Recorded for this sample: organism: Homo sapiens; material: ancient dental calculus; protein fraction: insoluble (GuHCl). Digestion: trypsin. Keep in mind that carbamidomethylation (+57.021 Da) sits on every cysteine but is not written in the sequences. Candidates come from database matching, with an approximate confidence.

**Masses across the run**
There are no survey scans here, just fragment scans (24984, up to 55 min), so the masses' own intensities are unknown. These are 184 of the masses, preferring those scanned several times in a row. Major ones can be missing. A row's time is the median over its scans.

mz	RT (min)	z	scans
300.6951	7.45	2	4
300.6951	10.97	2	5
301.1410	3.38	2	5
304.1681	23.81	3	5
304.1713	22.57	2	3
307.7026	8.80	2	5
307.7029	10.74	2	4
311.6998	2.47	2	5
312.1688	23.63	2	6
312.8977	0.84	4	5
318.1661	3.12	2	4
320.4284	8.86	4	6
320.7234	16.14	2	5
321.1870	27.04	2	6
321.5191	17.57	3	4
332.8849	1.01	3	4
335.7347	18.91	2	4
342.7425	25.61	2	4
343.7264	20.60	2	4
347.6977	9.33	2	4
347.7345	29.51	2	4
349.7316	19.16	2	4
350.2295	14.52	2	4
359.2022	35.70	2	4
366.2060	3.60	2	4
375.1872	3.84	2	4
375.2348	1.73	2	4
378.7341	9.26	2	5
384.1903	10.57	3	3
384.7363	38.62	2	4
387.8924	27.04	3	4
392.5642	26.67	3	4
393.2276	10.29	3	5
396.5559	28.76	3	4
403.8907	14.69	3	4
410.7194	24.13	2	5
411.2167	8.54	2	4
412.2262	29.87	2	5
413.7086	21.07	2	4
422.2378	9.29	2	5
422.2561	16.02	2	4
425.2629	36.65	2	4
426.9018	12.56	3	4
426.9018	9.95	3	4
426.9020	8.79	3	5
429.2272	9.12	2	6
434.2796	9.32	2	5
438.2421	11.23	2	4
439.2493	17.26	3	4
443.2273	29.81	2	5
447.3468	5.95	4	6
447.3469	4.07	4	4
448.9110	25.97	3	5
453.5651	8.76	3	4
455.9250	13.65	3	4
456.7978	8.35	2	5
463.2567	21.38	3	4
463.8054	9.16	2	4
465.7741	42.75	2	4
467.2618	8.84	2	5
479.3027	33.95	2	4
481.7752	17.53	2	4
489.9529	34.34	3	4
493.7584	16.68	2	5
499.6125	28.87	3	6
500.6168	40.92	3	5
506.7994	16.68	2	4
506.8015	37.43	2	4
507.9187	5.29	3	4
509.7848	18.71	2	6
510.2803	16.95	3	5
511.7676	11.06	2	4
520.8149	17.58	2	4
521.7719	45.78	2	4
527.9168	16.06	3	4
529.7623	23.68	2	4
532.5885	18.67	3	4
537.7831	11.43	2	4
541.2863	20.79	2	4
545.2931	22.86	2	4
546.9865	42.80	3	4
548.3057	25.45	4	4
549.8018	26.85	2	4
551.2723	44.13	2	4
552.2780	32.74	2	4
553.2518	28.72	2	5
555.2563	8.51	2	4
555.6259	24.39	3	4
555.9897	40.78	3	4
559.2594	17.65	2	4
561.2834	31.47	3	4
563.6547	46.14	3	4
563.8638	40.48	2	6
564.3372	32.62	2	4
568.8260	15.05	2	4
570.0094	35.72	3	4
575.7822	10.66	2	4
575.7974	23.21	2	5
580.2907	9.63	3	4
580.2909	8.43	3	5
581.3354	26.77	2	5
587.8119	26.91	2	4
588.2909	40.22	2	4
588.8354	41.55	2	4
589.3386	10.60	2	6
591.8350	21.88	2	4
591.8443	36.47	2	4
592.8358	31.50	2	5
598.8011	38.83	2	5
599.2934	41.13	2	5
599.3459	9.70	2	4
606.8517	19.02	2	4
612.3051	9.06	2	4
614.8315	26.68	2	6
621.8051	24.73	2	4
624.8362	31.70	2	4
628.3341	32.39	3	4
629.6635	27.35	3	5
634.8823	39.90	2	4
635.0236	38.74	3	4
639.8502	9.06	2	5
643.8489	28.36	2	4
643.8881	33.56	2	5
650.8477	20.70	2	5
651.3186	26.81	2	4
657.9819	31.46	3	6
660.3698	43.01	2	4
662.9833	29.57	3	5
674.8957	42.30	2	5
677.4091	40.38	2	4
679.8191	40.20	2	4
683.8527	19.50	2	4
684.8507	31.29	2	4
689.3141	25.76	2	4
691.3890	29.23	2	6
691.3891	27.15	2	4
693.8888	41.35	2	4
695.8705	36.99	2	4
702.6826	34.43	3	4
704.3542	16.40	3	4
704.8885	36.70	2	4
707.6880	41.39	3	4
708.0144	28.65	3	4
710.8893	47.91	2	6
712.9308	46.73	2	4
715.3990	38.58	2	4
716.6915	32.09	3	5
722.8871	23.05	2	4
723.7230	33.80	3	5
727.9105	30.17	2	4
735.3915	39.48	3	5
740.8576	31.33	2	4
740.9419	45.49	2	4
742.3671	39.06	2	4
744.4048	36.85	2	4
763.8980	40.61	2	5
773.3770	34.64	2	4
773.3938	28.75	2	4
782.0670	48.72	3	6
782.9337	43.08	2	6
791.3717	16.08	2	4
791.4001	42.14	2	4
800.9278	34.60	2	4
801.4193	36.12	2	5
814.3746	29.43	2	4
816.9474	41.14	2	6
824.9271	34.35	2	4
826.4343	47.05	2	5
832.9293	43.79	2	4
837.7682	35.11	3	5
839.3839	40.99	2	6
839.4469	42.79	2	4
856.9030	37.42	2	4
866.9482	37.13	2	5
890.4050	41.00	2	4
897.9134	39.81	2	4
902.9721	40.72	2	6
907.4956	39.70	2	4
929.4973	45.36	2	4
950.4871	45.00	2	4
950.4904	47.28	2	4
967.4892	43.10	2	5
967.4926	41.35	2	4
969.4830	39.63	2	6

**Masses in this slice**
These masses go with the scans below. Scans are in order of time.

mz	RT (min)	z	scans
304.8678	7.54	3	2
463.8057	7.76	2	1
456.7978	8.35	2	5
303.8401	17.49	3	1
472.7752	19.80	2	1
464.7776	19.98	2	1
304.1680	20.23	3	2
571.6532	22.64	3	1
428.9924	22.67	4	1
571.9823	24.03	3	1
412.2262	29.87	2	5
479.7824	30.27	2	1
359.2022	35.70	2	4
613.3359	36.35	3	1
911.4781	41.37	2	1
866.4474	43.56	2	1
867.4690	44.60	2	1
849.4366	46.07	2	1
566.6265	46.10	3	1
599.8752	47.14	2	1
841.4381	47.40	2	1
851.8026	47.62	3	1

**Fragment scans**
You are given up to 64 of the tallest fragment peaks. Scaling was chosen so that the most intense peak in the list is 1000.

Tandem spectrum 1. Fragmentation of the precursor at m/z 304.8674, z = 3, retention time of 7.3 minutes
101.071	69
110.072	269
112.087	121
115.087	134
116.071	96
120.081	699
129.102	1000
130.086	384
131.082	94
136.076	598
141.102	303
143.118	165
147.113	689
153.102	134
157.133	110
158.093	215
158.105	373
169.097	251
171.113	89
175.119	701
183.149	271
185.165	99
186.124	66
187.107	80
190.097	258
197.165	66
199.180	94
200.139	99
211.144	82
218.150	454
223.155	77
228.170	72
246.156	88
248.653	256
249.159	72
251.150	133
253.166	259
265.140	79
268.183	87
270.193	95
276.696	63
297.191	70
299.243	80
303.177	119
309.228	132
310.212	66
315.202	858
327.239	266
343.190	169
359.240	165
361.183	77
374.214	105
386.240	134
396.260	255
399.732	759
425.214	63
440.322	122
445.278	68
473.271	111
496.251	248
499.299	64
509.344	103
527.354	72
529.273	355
Fragment assignments:
y1-18: 129.102
y1-17: 130.086
y1: 147.113
y3^2+: 158.105
y2-18: 200.139
b2-17: 211.144
y2: 218.150
b2: 228.170
y3-18: 297.191
a3: 299.243
b3-18: 309.228
b3-17: 310.212
y3: 315.202
b3: 327.239
y4: 386.240
b4: 440.322
y5: 473.271
b5-18: 509.344
b5: 527.354
Call: KVVISAPAK
Reliability: 99%

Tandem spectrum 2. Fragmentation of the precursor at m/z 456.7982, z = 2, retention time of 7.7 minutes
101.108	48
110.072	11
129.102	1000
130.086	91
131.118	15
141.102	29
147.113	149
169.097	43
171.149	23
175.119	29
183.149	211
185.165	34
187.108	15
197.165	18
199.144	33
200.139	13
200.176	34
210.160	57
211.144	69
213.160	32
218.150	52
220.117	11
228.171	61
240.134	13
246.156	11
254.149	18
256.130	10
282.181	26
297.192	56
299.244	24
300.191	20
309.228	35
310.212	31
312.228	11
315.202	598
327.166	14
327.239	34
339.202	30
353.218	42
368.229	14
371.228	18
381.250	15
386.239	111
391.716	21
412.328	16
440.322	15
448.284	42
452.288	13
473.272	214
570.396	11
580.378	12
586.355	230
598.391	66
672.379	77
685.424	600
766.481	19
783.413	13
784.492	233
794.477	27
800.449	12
Same neutral mass as scan 1, in a different charge state and at about the same time. Recurring here: that scan's b2, b3, b4, y1, y2, y3, y4 and y5.
Fragment assignments:
a1: 101.108
y1-18: 129.102
y1-17: 130.086
internal-AP-28: 141.102
y1: 147.113
internal-AP: 169.097
internal-VV-28: 171.149
internal-VI-28: 185.165
internal-VV: 199.144
y2-18: 200.139
a2: 200.176
b2-18: 210.160
b2-17: 211.144
internal-VI: 213.160
y2: 218.150
b2: 228.171
internal-APA: 240.134
internal-SAP: 256.130
internal-VIS-18: 282.181
y3-18: 297.192
a3: 299.244
internal-VIS: 300.191
b3-18: 309.228
b3-17: 310.212
internal-VVI: 312.228
y3: 315.202
internal-SAPA: 327.166
b3: 327.239
y4-18: 368.229
internal-VISA: 371.228
y4: 386.239
a4: 412.328
b4: 440.322
precursor-17^2+: 448.284
y5: 473.272
a6: 570.396
b6-18: 580.378
y6: 586.355
b6: 598.391
y7: 685.424
b8: 766.481
y8: 784.492
Call: KVVISAPAK
Reliability: 99%

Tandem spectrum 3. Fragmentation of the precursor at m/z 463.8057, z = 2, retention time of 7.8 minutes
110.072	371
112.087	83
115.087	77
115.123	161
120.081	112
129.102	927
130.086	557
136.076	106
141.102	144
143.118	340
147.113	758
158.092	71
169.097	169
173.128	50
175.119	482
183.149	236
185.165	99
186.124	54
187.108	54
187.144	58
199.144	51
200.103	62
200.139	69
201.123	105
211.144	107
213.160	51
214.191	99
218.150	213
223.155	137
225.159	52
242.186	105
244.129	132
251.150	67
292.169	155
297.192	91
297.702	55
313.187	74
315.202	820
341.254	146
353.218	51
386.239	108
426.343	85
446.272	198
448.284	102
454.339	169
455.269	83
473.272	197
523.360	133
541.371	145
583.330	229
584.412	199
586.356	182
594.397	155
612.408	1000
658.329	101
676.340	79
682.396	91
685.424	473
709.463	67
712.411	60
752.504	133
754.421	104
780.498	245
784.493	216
Compared with scan 2, the neutral mass is about 14.01 Da heavier. Recurring here: scan 2's y1, y2, y3, y4, y5, y6, y7 and y8. Shifted by that mass: that scan's b2 to 242.186, b3 to 341.254, b4 to 454.339, b6 to 612.408, b8 to 780.498.
Fragment assignments:
a1: 115.123
y1-18: 129.102
y1-17: 130.086
internal-AP-28: 141.102
y1: 147.113
internal-AP: 169.097
internal-VI-28: 185.165
internal-VV: 199.144
y2-18: 200.139
y2-17: 201.123
internal-VI: 213.160
a2: 214.191
y2: 218.150
b2-17: 225.159
b2: 242.186
y3-18: 297.192
b6-18^2+: 297.702
y3: 315.202
b3: 341.254
y4: 386.239
a4: 426.343
b4: 454.339
y5: 473.272
b5-18: 523.360
b5: 541.371
a6: 584.412
y6: 586.356
b6-18: 594.397
b6: 612.408
y7: 685.424
b7: 709.463
a8: 752.504
b8: 780.498
y8: 784.493
Call: K[+14.0157]VVISAPAK
Reliability: 90%

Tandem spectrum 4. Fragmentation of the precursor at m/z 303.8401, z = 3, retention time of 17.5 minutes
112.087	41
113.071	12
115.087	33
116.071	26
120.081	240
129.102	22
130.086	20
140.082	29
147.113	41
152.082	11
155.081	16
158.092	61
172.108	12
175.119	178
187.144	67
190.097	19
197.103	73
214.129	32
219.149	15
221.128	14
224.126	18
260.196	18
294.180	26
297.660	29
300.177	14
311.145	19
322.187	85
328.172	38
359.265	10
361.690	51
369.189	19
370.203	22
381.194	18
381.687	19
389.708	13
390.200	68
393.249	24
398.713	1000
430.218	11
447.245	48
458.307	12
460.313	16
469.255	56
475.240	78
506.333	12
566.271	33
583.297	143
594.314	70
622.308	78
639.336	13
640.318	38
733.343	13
Fragment assignments:
imm(R-17): 112.087
imm(F): 120.081
y1-17: 158.092
y1: 175.119
internal-GR: 214.129
y2: 322.187
internal-GRN: 328.172
y5-17^2+: 361.690
y5^2+: 370.203
y6-17^2+: 390.200
y6^2+: 398.713
y3: 469.255
internal-GRNF: 475.240
y4-17: 566.271
y4: 583.297
Call: IGRNFFR
Reliability: 99%

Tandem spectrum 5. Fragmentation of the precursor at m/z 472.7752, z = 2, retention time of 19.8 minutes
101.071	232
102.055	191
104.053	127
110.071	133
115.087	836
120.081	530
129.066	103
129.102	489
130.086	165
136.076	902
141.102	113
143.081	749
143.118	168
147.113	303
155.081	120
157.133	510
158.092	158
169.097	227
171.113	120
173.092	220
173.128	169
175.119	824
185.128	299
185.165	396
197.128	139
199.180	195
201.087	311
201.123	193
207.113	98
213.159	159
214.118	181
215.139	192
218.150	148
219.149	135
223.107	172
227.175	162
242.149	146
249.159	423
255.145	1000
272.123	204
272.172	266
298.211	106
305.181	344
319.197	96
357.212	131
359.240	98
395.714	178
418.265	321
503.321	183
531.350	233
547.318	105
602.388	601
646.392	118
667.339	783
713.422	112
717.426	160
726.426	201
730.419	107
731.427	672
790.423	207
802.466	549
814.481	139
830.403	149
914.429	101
Fragment assignments:
imm(E): 102.055
a2: 115.087
y1-18: 129.102
y1-17: 130.086
b2: 143.081
y1: 147.113
y2-17: 201.123
b3: 214.118
y2: 218.150
internal-AAE: 272.123
internal-AIL: 298.211
y3: 305.181
y7-18^2+: 357.212
y4: 418.265
y5: 531.350
y6: 602.388
y7-18: 713.422
y7: 731.427
y8: 802.466
Call: AAAEAILSAK
Reliability: 99%

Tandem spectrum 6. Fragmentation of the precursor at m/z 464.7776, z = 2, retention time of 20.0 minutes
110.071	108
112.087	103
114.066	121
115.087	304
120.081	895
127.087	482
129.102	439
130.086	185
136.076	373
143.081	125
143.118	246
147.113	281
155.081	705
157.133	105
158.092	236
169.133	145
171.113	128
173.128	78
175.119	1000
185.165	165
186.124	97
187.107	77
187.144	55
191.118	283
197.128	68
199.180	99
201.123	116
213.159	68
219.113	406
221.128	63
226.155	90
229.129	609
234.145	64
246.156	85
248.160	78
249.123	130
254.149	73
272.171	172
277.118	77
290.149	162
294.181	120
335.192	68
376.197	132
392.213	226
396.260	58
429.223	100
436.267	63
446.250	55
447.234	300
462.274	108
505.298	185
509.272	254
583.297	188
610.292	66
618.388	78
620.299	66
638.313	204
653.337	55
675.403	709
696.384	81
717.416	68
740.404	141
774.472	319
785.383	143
Fragment assignments:
a2: 127.087
y1-18: 129.102
y1-17: 130.086
y1: 147.113
b2: 155.081
a3: 226.155
y2: 248.160
b3: 254.149
y3: 335.192
y4: 392.213
y9^2+: 436.267
y5: 505.298
y6: 618.388
y7: 675.403
y8: 774.472
Call: GPVGLIGSTK
Reliability: 99%

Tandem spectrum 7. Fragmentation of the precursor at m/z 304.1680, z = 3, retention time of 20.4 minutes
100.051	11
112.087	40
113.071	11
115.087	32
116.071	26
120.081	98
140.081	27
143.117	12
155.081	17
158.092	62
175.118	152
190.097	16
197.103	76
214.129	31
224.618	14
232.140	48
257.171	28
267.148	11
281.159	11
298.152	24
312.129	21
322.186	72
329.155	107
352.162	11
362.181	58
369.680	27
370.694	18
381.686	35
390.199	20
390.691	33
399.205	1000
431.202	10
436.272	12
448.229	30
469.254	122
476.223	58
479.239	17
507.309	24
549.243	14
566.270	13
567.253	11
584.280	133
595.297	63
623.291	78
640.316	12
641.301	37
Against scan 4, this peptide measures about 0.98 Da heavier. The peaks in common include scan 4's y1, y2 and y3. Shifted by that mass, divided by the ion's charge: that scan's y4 to 584.280, y5^2+ to 370.694, y6^2+ to 399.205.
Fragment assignments:
imm(R-17): 112.087
imm(F): 120.081
a2: 143.117
y1-17: 158.092
y1: 175.118
internal-GR: 214.129
y2: 322.186
internal-GRN[+0.9840]: 329.155
y5-17^2+: 362.181
y5^2+: 370.694
y6-17^2+: 390.691
y6^2+: 399.205
y3: 469.254
internal-GRN[+0.9840]F: 476.223
y4-18: 566.270
y4-17: 567.253
y4: 584.280
Call: IGRN[+0.9840]FFR
Reliability: 99%

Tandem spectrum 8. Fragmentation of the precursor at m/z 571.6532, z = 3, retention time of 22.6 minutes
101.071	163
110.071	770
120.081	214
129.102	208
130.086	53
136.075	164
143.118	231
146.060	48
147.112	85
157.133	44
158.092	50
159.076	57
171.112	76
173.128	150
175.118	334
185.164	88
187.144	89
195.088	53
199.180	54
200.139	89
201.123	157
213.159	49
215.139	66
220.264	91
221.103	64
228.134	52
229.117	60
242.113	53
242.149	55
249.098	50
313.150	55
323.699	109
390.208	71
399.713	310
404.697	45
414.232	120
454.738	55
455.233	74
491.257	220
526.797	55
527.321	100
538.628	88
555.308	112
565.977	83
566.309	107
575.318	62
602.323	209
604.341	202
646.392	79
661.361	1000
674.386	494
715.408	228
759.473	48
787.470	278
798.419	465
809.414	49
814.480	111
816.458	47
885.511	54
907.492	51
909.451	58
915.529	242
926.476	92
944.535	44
Fragment assignments:
imm(Q): 101.071
imm(H): 110.071
imm(F): 120.081
a2: 143.118
y1-17: 158.092
b2: 171.112
y1: 175.118
internal-LT-28: 187.144
internal-HG: 195.088
internal-DL-28: 201.123
internal-LT: 215.139
internal-DL: 229.117
internal-IQ: 242.149
y3: 390.208
y7^2+: 399.713
b4: 414.232
y8-18^2+: 454.738
y8-17^2+: 455.233
y4: 491.257
b9^2+: 526.797
b5: 527.321
b10^2+: 555.308
precursor-17^3+: 565.977
precursor-17^3+ iso1: 566.309
y5: 604.341
a6: 646.392
y6: 661.361
b6: 674.386
a7: 759.473
b7: 787.470
y7: 798.419
y8-17: 909.451
b8: 915.529
y8: 926.476
Call: LGKDLFIQHGLTTNR
Reliability: 99%

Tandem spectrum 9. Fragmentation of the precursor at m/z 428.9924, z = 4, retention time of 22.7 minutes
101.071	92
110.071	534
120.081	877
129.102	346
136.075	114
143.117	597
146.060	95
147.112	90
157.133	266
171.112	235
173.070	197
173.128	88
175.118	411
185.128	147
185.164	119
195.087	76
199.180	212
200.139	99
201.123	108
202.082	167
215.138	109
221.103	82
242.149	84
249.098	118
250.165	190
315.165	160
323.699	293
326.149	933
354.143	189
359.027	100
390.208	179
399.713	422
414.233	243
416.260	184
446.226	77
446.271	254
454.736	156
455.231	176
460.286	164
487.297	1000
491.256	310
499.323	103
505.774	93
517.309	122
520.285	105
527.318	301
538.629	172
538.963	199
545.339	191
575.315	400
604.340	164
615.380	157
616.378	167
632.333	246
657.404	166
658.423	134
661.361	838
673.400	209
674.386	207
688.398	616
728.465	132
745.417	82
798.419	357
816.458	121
The same neutral mass as scan 8, at another charge and at about the same time. Shared peaks include that scan's b6, y1, y3, y4, y5, y6, y7 and y7^2+.
Fragment assignments:
imm(Q): 101.071
imm(H): 110.071
imm(F): 120.081
a2: 143.117
b2: 171.112
y1: 175.118
y3: 390.208
y7^2+: 399.713
b4: 414.233
y8-18^2+: 454.736
y8-17^2+: 455.231
y4: 491.256
a5: 499.323
y9^2+: 520.285
b5: 527.318
y5: 604.340
y6: 661.361
b6: 674.386
y7: 798.419
Call: LGKDLFIQHGLTTNR
Reliability: 99%

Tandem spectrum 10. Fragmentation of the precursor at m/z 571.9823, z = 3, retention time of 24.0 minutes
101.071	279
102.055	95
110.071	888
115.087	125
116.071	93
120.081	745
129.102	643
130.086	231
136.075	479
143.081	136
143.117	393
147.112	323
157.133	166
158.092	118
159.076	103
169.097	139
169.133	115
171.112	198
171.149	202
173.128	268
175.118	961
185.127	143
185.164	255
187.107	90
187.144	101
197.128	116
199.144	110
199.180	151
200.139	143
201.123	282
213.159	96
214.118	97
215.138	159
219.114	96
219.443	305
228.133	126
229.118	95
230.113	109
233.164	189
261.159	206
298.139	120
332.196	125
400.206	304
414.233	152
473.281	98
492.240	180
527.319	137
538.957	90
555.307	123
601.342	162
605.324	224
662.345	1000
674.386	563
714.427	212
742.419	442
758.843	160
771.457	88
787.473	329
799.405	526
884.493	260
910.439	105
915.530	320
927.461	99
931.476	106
Relative to scan 9, the neutral mass is about 0.98 Da heavier. Shared peaks include that scan's b2, b4, b5, b6 and y1. Shifted by that mass, divided by the ion's charge: scan 9's y4 to 492.240, y5 to 605.324, y6 to 662.345, y7 to 799.405, y7^2+ to 400.206.
Fragment assignments:
imm(Q): 101.071
imm(H): 110.071
imm(F): 120.081
a2: 143.117
y1-17: 158.092
b2: 171.112
y1: 175.118
internal-LT-28: 187.144
internal-LT-18: 197.128
internal-DL-28: 201.123
internal-LT: 215.138
internal-DL: 229.118
internal-LF-28: 233.164
internal-LF: 261.159
y7^2+: 400.206
b4: 414.233
y4: 492.240
b5: 527.319
b10^2+: 555.307
y5: 605.324
y6: 662.345
b6: 674.386
b7: 787.473
y7: 799.405
y8-17: 910.439
b8: 915.530
y8: 927.461
Call: LGKDLFIQHGLTTN[+0.9840]R
Reliability: 98%

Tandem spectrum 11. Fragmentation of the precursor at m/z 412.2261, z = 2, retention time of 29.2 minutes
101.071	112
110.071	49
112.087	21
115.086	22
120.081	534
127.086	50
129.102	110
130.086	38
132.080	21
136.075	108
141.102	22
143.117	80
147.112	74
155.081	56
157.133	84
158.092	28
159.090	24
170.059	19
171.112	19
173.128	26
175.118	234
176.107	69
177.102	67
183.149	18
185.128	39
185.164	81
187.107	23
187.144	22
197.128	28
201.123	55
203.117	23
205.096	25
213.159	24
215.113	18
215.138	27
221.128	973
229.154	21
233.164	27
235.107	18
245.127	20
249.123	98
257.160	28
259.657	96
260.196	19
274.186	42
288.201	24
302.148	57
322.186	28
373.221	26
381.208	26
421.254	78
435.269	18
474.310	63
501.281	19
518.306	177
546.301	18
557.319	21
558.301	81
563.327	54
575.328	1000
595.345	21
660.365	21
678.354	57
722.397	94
Fragment assignments:
imm(R-17): 112.087
imm(F): 120.081
internal-GP-28: 127.086
internal-GP: 155.081
y1-17: 158.092
y1: 175.118
internal-FG-28: 177.102
internal-FG: 205.096
a2: 221.128
internal-PF: 245.127
b2: 249.123
y2-17: 257.160
y4^2+: 259.657
y2: 274.186
internal-FGP: 302.148
y3: 421.254
y4-17: 501.281
y4: 518.306
y5-17: 558.301
y5: 575.328
y6: 722.397
Call: TFGPFVR
Reliability: 99%

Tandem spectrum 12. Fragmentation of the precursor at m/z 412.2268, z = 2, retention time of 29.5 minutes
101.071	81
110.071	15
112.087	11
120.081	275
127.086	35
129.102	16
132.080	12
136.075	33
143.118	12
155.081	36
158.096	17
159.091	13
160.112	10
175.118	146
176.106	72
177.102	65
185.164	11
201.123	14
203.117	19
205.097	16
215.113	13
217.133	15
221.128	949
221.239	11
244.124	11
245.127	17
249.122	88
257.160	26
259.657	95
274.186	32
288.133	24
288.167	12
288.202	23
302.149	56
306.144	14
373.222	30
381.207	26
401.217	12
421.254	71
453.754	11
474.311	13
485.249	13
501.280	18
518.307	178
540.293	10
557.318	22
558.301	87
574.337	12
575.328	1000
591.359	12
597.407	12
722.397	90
Same precursor as scan 11 and at about the same time. Shared peaks include that scan's b2, y1, y2, y3, y4, y4^2+, y5 and y6.
Fragment assignments:
imm(R-17): 112.087
imm(F): 120.081
internal-GP-28: 127.086
internal-GP: 155.081
y1: 175.118
internal-FG-28: 177.102
internal-FG: 205.097
internal-PF-28: 217.133
a2: 221.128
internal-PF: 245.127
b2: 249.122
y2-17: 257.160
y4^2+: 259.657
y2: 274.186
b3-18: 288.133
y5^2+: 288.167
internal-FGP: 302.149
b3: 306.144
internal-GPFV: 401.217
y3: 421.254
y4-17: 501.280
y4: 518.307
y5-17: 558.301
y5: 575.328
y6: 722.397
Call: TFGPFVR
Reliability: 99%

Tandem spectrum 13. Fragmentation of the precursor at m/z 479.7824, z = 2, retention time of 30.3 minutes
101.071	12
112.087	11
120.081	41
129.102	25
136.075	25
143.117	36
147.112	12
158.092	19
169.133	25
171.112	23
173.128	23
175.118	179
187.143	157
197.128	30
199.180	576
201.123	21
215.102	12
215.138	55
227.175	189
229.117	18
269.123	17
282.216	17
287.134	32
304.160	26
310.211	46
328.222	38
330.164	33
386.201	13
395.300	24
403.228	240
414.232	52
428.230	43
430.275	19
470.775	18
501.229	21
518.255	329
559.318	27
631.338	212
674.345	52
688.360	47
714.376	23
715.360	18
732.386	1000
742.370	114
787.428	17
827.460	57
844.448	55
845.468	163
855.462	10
Fragment assignments:
imm(R-17): 112.087
y1-17: 158.092
y1: 175.118
internal-LT-28: 187.143
internal-LT-18: 197.128
a2: 199.180
internal-ID-28: 201.123
internal-DV: 215.102
internal-LT: 215.138
b2: 227.175
internal-ID: 229.117
y2-17: 287.134
y2: 304.160
b3-18: 310.211
b3: 328.222
internal-TID: 330.164
y3-17: 386.201
y3: 403.228
y7-18^2+: 414.232
precursor-18^2+: 470.775
y4-17: 501.229
y4: 518.255
y5: 631.338
y6-18: 714.376
y6-17: 715.360
y6: 732.386
y7-18: 827.460
y7: 845.468
Call: LLTIDVER
Reliability: 99%

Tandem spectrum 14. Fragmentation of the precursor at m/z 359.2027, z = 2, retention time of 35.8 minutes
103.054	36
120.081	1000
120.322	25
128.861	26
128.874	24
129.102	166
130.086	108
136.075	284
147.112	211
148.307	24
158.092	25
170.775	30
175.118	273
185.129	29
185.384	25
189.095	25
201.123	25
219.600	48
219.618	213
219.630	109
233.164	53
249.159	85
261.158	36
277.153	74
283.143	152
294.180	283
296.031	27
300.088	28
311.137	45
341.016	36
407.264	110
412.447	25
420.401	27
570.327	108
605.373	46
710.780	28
Fragment assignments: no assignments
Call: none found

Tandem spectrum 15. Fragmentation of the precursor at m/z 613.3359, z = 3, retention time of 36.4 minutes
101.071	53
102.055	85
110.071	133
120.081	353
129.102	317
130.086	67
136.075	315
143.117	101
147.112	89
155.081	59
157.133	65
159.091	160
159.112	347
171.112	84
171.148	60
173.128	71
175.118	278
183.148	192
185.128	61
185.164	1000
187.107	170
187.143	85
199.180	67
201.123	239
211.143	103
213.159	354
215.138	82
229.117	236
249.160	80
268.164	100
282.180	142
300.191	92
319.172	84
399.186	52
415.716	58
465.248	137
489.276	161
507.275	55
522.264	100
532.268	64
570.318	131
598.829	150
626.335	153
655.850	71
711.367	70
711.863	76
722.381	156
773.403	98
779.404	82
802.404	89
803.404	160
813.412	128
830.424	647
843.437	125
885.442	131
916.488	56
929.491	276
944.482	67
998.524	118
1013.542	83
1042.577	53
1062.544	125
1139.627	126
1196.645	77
Fragment assignments:
imm(E): 102.055
imm(H): 110.071
imm(F): 120.081
internal-GI-28: 143.117
internal-GP: 155.081
internal-VS-28: 159.112
internal-GI: 171.112
y1: 175.118
internal-PI-28: 183.148
a2: 185.164
internal-VS: 187.107
internal-VE-28: 201.123
internal-PI: 211.143
b2: 213.159
internal-VE: 229.117
internal-GPI: 268.164
b3-18: 282.180
b3: 300.191
y3: 319.172
y8^2+: 415.716
y9^2+: 465.248
y5: 489.276
y11^2+: 570.318
y12^2+: 598.829
y6: 626.335
y13^2+: 655.850
y14-18^2+: 711.367
y14-17^2+: 711.863
y7: 773.403
y8: 830.424
y9: 929.491
y10: 1042.577
y11: 1139.627
y12: 1196.645
Call: LVSVENGPIVGFHGIGSR
Reliability: 99%

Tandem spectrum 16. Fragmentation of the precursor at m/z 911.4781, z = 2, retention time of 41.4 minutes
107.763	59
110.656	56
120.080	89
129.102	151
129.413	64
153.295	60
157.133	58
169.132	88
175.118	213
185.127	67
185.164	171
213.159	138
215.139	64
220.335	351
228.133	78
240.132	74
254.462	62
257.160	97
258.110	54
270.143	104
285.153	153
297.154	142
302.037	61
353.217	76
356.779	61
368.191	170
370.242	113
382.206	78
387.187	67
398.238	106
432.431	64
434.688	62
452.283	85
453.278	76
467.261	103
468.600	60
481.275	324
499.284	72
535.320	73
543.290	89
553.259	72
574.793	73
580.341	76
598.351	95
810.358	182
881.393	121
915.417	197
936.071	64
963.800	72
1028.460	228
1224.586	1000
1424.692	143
Fragment assignments:
imm(F): 120.080
y1-18: 129.102
a2: 157.133
b2: 185.127
internal-AGGV: 285.153
a5: 370.242
b5: 398.238
b6-18: 481.275
b6: 499.284
internal-PVFAGA: 543.290
y4: 553.259
b7-18: 580.341
b7: 598.351
y7: 810.358
y8: 881.393
y9: 1028.460
y11: 1224.586
y13: 1424.692
Call: LAGGVTVPVFAGAEQDYK
Reliability: 90%

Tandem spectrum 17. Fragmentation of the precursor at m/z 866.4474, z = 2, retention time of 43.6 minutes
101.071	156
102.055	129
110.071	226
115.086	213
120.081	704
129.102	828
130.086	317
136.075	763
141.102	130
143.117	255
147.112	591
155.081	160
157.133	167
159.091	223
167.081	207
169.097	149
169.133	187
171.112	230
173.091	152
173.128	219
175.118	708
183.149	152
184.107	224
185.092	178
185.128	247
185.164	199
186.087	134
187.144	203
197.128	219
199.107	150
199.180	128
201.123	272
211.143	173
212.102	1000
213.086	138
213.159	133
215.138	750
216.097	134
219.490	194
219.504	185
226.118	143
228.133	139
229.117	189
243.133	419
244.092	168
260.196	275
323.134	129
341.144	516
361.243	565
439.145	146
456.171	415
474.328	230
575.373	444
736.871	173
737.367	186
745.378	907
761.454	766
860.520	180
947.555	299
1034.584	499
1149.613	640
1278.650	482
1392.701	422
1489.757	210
Fragment assignments:
imm(E): 102.055
y1-18: 129.102
y1-17: 130.086
y1: 147.112
imm(W): 159.091
internal-PN-28: 184.107
internal-PN: 212.102
a2: 215.138
internal-NE-28: 216.097
b2: 243.133
internal-NE: 244.092
y2: 260.196
internal-EPN-18: 323.134
internal-EPN: 341.144
y3: 361.243
internal-PNED: 456.171
y4: 474.328
y5: 575.373
y13-17^2+: 736.871
y13-17^2+ iso1: 737.367
y13^2+: 745.378
y6: 761.454
y7: 860.520
y8: 947.555
y9: 1034.584
y10: 1149.613
y11: 1278.650
y12: 1392.701
y13: 1489.757
Call: IEPNEDSSVWTITLK
Reliability: 99%

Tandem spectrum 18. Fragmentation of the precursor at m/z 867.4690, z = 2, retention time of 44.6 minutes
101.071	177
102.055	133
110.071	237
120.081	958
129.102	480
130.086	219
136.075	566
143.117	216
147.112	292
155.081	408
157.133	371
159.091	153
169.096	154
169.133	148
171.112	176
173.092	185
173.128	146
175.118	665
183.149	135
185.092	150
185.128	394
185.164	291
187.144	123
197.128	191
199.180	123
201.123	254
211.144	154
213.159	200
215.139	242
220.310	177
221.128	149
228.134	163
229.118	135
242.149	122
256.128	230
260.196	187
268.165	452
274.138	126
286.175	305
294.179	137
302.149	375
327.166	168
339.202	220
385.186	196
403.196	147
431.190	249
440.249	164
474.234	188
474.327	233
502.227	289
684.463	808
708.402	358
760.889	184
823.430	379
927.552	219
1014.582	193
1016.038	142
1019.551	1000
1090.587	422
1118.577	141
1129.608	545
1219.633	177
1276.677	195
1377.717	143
Fragment assignments:
imm(F): 120.081
y1-18: 129.102
y1-17: 130.086
y1: 147.112
a2: 157.133
b2: 185.128
internal-TAT-18: 256.128
y2: 260.196
b3-18: 268.165
internal-TAT: 274.138
b3: 286.175
b4-18: 339.202
b5-18: 440.249
y4: 474.327
y6: 684.463
y16-17^2+: 823.430
y9: 927.552
y10: 1014.582
y11: 1129.608
y12: 1276.677
y13: 1377.717
Call: ALTATFDSGADPITIIK
Reliability: 99%

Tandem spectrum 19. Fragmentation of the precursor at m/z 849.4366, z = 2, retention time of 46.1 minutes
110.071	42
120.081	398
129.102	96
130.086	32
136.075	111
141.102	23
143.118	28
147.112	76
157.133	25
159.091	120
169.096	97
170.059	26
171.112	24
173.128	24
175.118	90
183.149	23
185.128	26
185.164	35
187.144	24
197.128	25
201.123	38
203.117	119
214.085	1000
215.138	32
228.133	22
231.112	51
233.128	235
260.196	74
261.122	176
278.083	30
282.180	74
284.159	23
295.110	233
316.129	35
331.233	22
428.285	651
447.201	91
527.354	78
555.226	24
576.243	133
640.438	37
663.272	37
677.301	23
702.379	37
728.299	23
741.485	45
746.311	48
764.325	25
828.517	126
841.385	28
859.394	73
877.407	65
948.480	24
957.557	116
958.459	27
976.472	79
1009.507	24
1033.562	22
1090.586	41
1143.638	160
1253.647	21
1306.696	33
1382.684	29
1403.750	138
Fragment assignments:
imm(F): 120.081
y1-18: 129.102
y1-17: 130.086
imm(Y): 136.075
internal-PA-28: 141.102
y1: 147.112
internal-AI-28: 157.133
imm(W): 159.091
internal-PA: 169.096
internal-AI: 185.128
internal-TL-28: 187.144
internal-VP: 197.128
internal-TL: 215.138
b2-64: 231.112
internal-PY-28: 233.128
y2: 260.196
internal-PY: 261.122
internal-PAI: 282.180
b2: 295.110
internal-WE: 316.129
y3: 331.233
y4: 428.285
internal-PYW: 447.201
y5: 527.354
b4: 555.226
internal-PYWE: 576.243
y6: 640.438
internal-PYWES: 663.272
b5-64: 677.301
y12^2+: 702.379
y7: 741.485
internal-PYWEST: 764.325
y8: 828.517
y9: 957.557
y10: 1143.638
y11: 1306.696
y12: 1403.750
Call: FM[+15.9949]PYWESTLVPAIK
Reliability: 99%

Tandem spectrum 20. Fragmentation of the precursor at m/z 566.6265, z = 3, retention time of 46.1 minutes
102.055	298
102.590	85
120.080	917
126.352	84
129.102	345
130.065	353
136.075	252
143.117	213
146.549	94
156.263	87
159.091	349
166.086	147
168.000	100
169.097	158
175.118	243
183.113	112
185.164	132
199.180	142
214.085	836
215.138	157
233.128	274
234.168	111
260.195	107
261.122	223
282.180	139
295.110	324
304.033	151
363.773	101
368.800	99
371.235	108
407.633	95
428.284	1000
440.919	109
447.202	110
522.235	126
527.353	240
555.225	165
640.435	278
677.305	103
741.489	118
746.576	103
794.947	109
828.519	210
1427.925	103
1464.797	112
Same neutral mass as scan 19, at another charge and at about the same time. Recurring here: that scan's b2, b4, y2, y4, y5, y6, y7 and y8.
Fragment assignments:
imm(E): 102.055
imm(F): 120.080
y1-18: 129.102
imm(Y): 136.075
imm(W): 159.091
internal-PA: 169.097
internal-TL: 215.138
internal-PY-28: 233.128
y2: 260.195
internal-PY: 261.122
internal-PAI: 282.180
b2: 295.110
y4: 428.284
internal-PYW: 447.202
y5: 527.353
b4: 555.225
y6: 640.435
b5-64: 677.305
y7: 741.489
y8: 828.519
Call: FM[+15.9949]PYWESTLVPAIK
Reliability: 99%

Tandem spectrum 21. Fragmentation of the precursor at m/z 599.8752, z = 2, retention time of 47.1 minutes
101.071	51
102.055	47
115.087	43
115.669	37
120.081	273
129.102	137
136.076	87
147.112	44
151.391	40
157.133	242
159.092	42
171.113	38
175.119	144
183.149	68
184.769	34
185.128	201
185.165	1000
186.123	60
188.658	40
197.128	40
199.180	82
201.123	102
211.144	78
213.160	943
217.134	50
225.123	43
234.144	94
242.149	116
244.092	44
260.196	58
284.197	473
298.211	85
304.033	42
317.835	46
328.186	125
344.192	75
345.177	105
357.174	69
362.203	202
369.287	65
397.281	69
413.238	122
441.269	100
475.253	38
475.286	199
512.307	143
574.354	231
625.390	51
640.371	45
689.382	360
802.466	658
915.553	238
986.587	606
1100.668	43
Fragment assignments:
imm(Q): 101.071
y1-18: 129.102
y1: 147.112
internal-LA-28: 157.133
internal-LA: 185.128
a2: 185.165
b2: 213.160
y2: 234.144
internal-LQ: 242.149
b3: 284.197
internal-LAI: 298.211
internal-LDV: 328.186
y3-18: 344.192
y3-17: 345.177
y3: 362.203
a4: 369.287
b4: 397.281
internal-AILD: 413.238
internal-ILDV: 441.269
y4: 475.286
y5: 574.354
b6: 625.390
y6: 689.382
y7: 802.466
y8: 915.553
y9: 986.587
Call: VLAILDVLQSK
Reliability: 99%

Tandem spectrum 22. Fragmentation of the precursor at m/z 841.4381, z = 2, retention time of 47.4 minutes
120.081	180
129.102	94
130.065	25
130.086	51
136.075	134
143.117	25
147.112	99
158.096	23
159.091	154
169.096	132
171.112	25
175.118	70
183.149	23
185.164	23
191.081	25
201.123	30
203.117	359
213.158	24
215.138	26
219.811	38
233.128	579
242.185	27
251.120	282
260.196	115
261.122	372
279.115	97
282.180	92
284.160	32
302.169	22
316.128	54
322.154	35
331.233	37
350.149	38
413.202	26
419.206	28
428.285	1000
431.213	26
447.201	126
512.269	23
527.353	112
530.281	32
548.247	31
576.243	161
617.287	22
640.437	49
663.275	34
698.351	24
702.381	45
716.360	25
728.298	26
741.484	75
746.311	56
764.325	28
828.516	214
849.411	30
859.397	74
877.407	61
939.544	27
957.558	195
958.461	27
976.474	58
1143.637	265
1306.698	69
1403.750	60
Compared with scan 20, the neutral mass is about 16.00 Da lighter. Recurring here: that scan's y2, y4, y5, y6, y7 and y8. Shifted by that mass: that scan's b2 to 279.115.
Fragment assignments:
imm(F): 120.081
y1-18: 129.102
y1-17: 130.086
imm(Y): 136.075
y1: 147.112
imm(W): 159.091
internal-PA: 169.096
internal-LV-28: 185.164
internal-LV: 213.158
internal-TL: 215.138
internal-PY-28: 233.128
y2-18: 242.185
a2: 251.120
y2: 260.196
internal-PY: 261.122
b2: 279.115
internal-PAI: 282.180
internal-STL-18: 284.160
internal-STL: 302.169
internal-WE: 316.128
internal-YW-28: 322.154
y3: 331.233
internal-YW: 350.149
y4: 428.285
internal-ESTL: 431.213
internal-PYW: 447.201
y5: 527.353
internal-PYWE: 576.243
y6: 640.437
internal-PYWES: 663.275
y12^2+: 702.381
y7: 741.484
internal-PYWEST: 764.325
y8: 828.516
y9-18: 939.544
y9: 957.558
y10: 1143.637
y11: 1306.698
y12: 1403.750
Call: FMPYWESTLVPAIK
Reliability: 99%

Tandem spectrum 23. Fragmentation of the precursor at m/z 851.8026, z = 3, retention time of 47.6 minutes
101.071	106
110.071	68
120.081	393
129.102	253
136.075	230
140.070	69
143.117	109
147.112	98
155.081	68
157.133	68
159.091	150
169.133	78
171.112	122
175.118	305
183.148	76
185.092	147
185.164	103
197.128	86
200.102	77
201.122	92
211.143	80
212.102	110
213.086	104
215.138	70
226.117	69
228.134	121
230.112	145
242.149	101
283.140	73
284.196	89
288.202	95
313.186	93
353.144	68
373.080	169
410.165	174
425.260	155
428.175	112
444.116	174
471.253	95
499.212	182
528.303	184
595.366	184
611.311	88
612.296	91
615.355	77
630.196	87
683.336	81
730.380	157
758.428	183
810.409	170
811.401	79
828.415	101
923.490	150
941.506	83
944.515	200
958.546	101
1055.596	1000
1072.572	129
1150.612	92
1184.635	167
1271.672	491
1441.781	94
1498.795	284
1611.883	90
Fragment assignments:
a1: 101.071
imm(H): 110.071
imm(Y): 136.075
internal-GL-28: 143.117
internal-GL: 171.112
y1: 175.118
internal-PS: 185.092
internal-AAG: 200.102
internal-IS: 201.122
b2-18: 212.102
b2-17: 213.086
internal-LGG: 228.134
b2: 230.112
internal-GAL: 242.149
b3-18: 283.140
internal-GLL: 284.196
y2: 288.202
internal-GALA: 313.186
y3: 425.260
b5-17: 428.175
b6-17: 499.212
y9^2+: 528.303
y5: 595.366
b7-18: 611.311
b7-17: 612.296
b8-17: 683.336
y6: 758.428
b10-18: 810.409
b10: 828.415
b11-18: 923.490
b11: 941.506
y8: 958.546
y9: 1055.596
b14-18: 1150.612
y10: 1184.635
y11: 1271.672
y13: 1441.781
y14: 1498.795
y15: 1611.883
Call: QTASGALAAGLLGGISEPSLYGIHLR picked at isotope +1
Reliability: 99%

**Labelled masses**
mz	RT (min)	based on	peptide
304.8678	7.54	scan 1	KVVISAPAK
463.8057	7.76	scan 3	K[+14.0157]VVISAPAK
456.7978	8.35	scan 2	KVVISAPAK
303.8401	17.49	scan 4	IGRNFFR
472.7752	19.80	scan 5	AAAEAILSAK
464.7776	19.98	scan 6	GPVGLIGSTK
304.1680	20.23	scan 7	IGRN[+0.9840]FFR
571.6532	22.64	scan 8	LGKDLFIQHGLTTNR
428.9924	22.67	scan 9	LGKDLFIQHGLTTNR
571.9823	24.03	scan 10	LGKDLFIQHGLTTN[+0.9840]R
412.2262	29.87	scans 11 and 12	TFGPFVR
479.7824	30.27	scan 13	LLTIDVER
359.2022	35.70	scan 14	unknown
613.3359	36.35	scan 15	LVSVENGPIVGFHGIGSR
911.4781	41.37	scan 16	LAGGVTVPVFAGAEQDYK
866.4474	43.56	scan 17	IEPNEDSSVWTITLK
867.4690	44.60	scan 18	ALTATFDSGADPITIIK
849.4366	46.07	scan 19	FM[+15.9949]PYWESTLVPAIK
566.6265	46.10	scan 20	FM[+15.9949]PYWESTLVPAIK
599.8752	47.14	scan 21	VLAILDVLQSK
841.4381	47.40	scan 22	FMPYWESTLVPAIK
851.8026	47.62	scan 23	QTASGALAAGLLGGISEPSLYGIHLR picked at isotope +1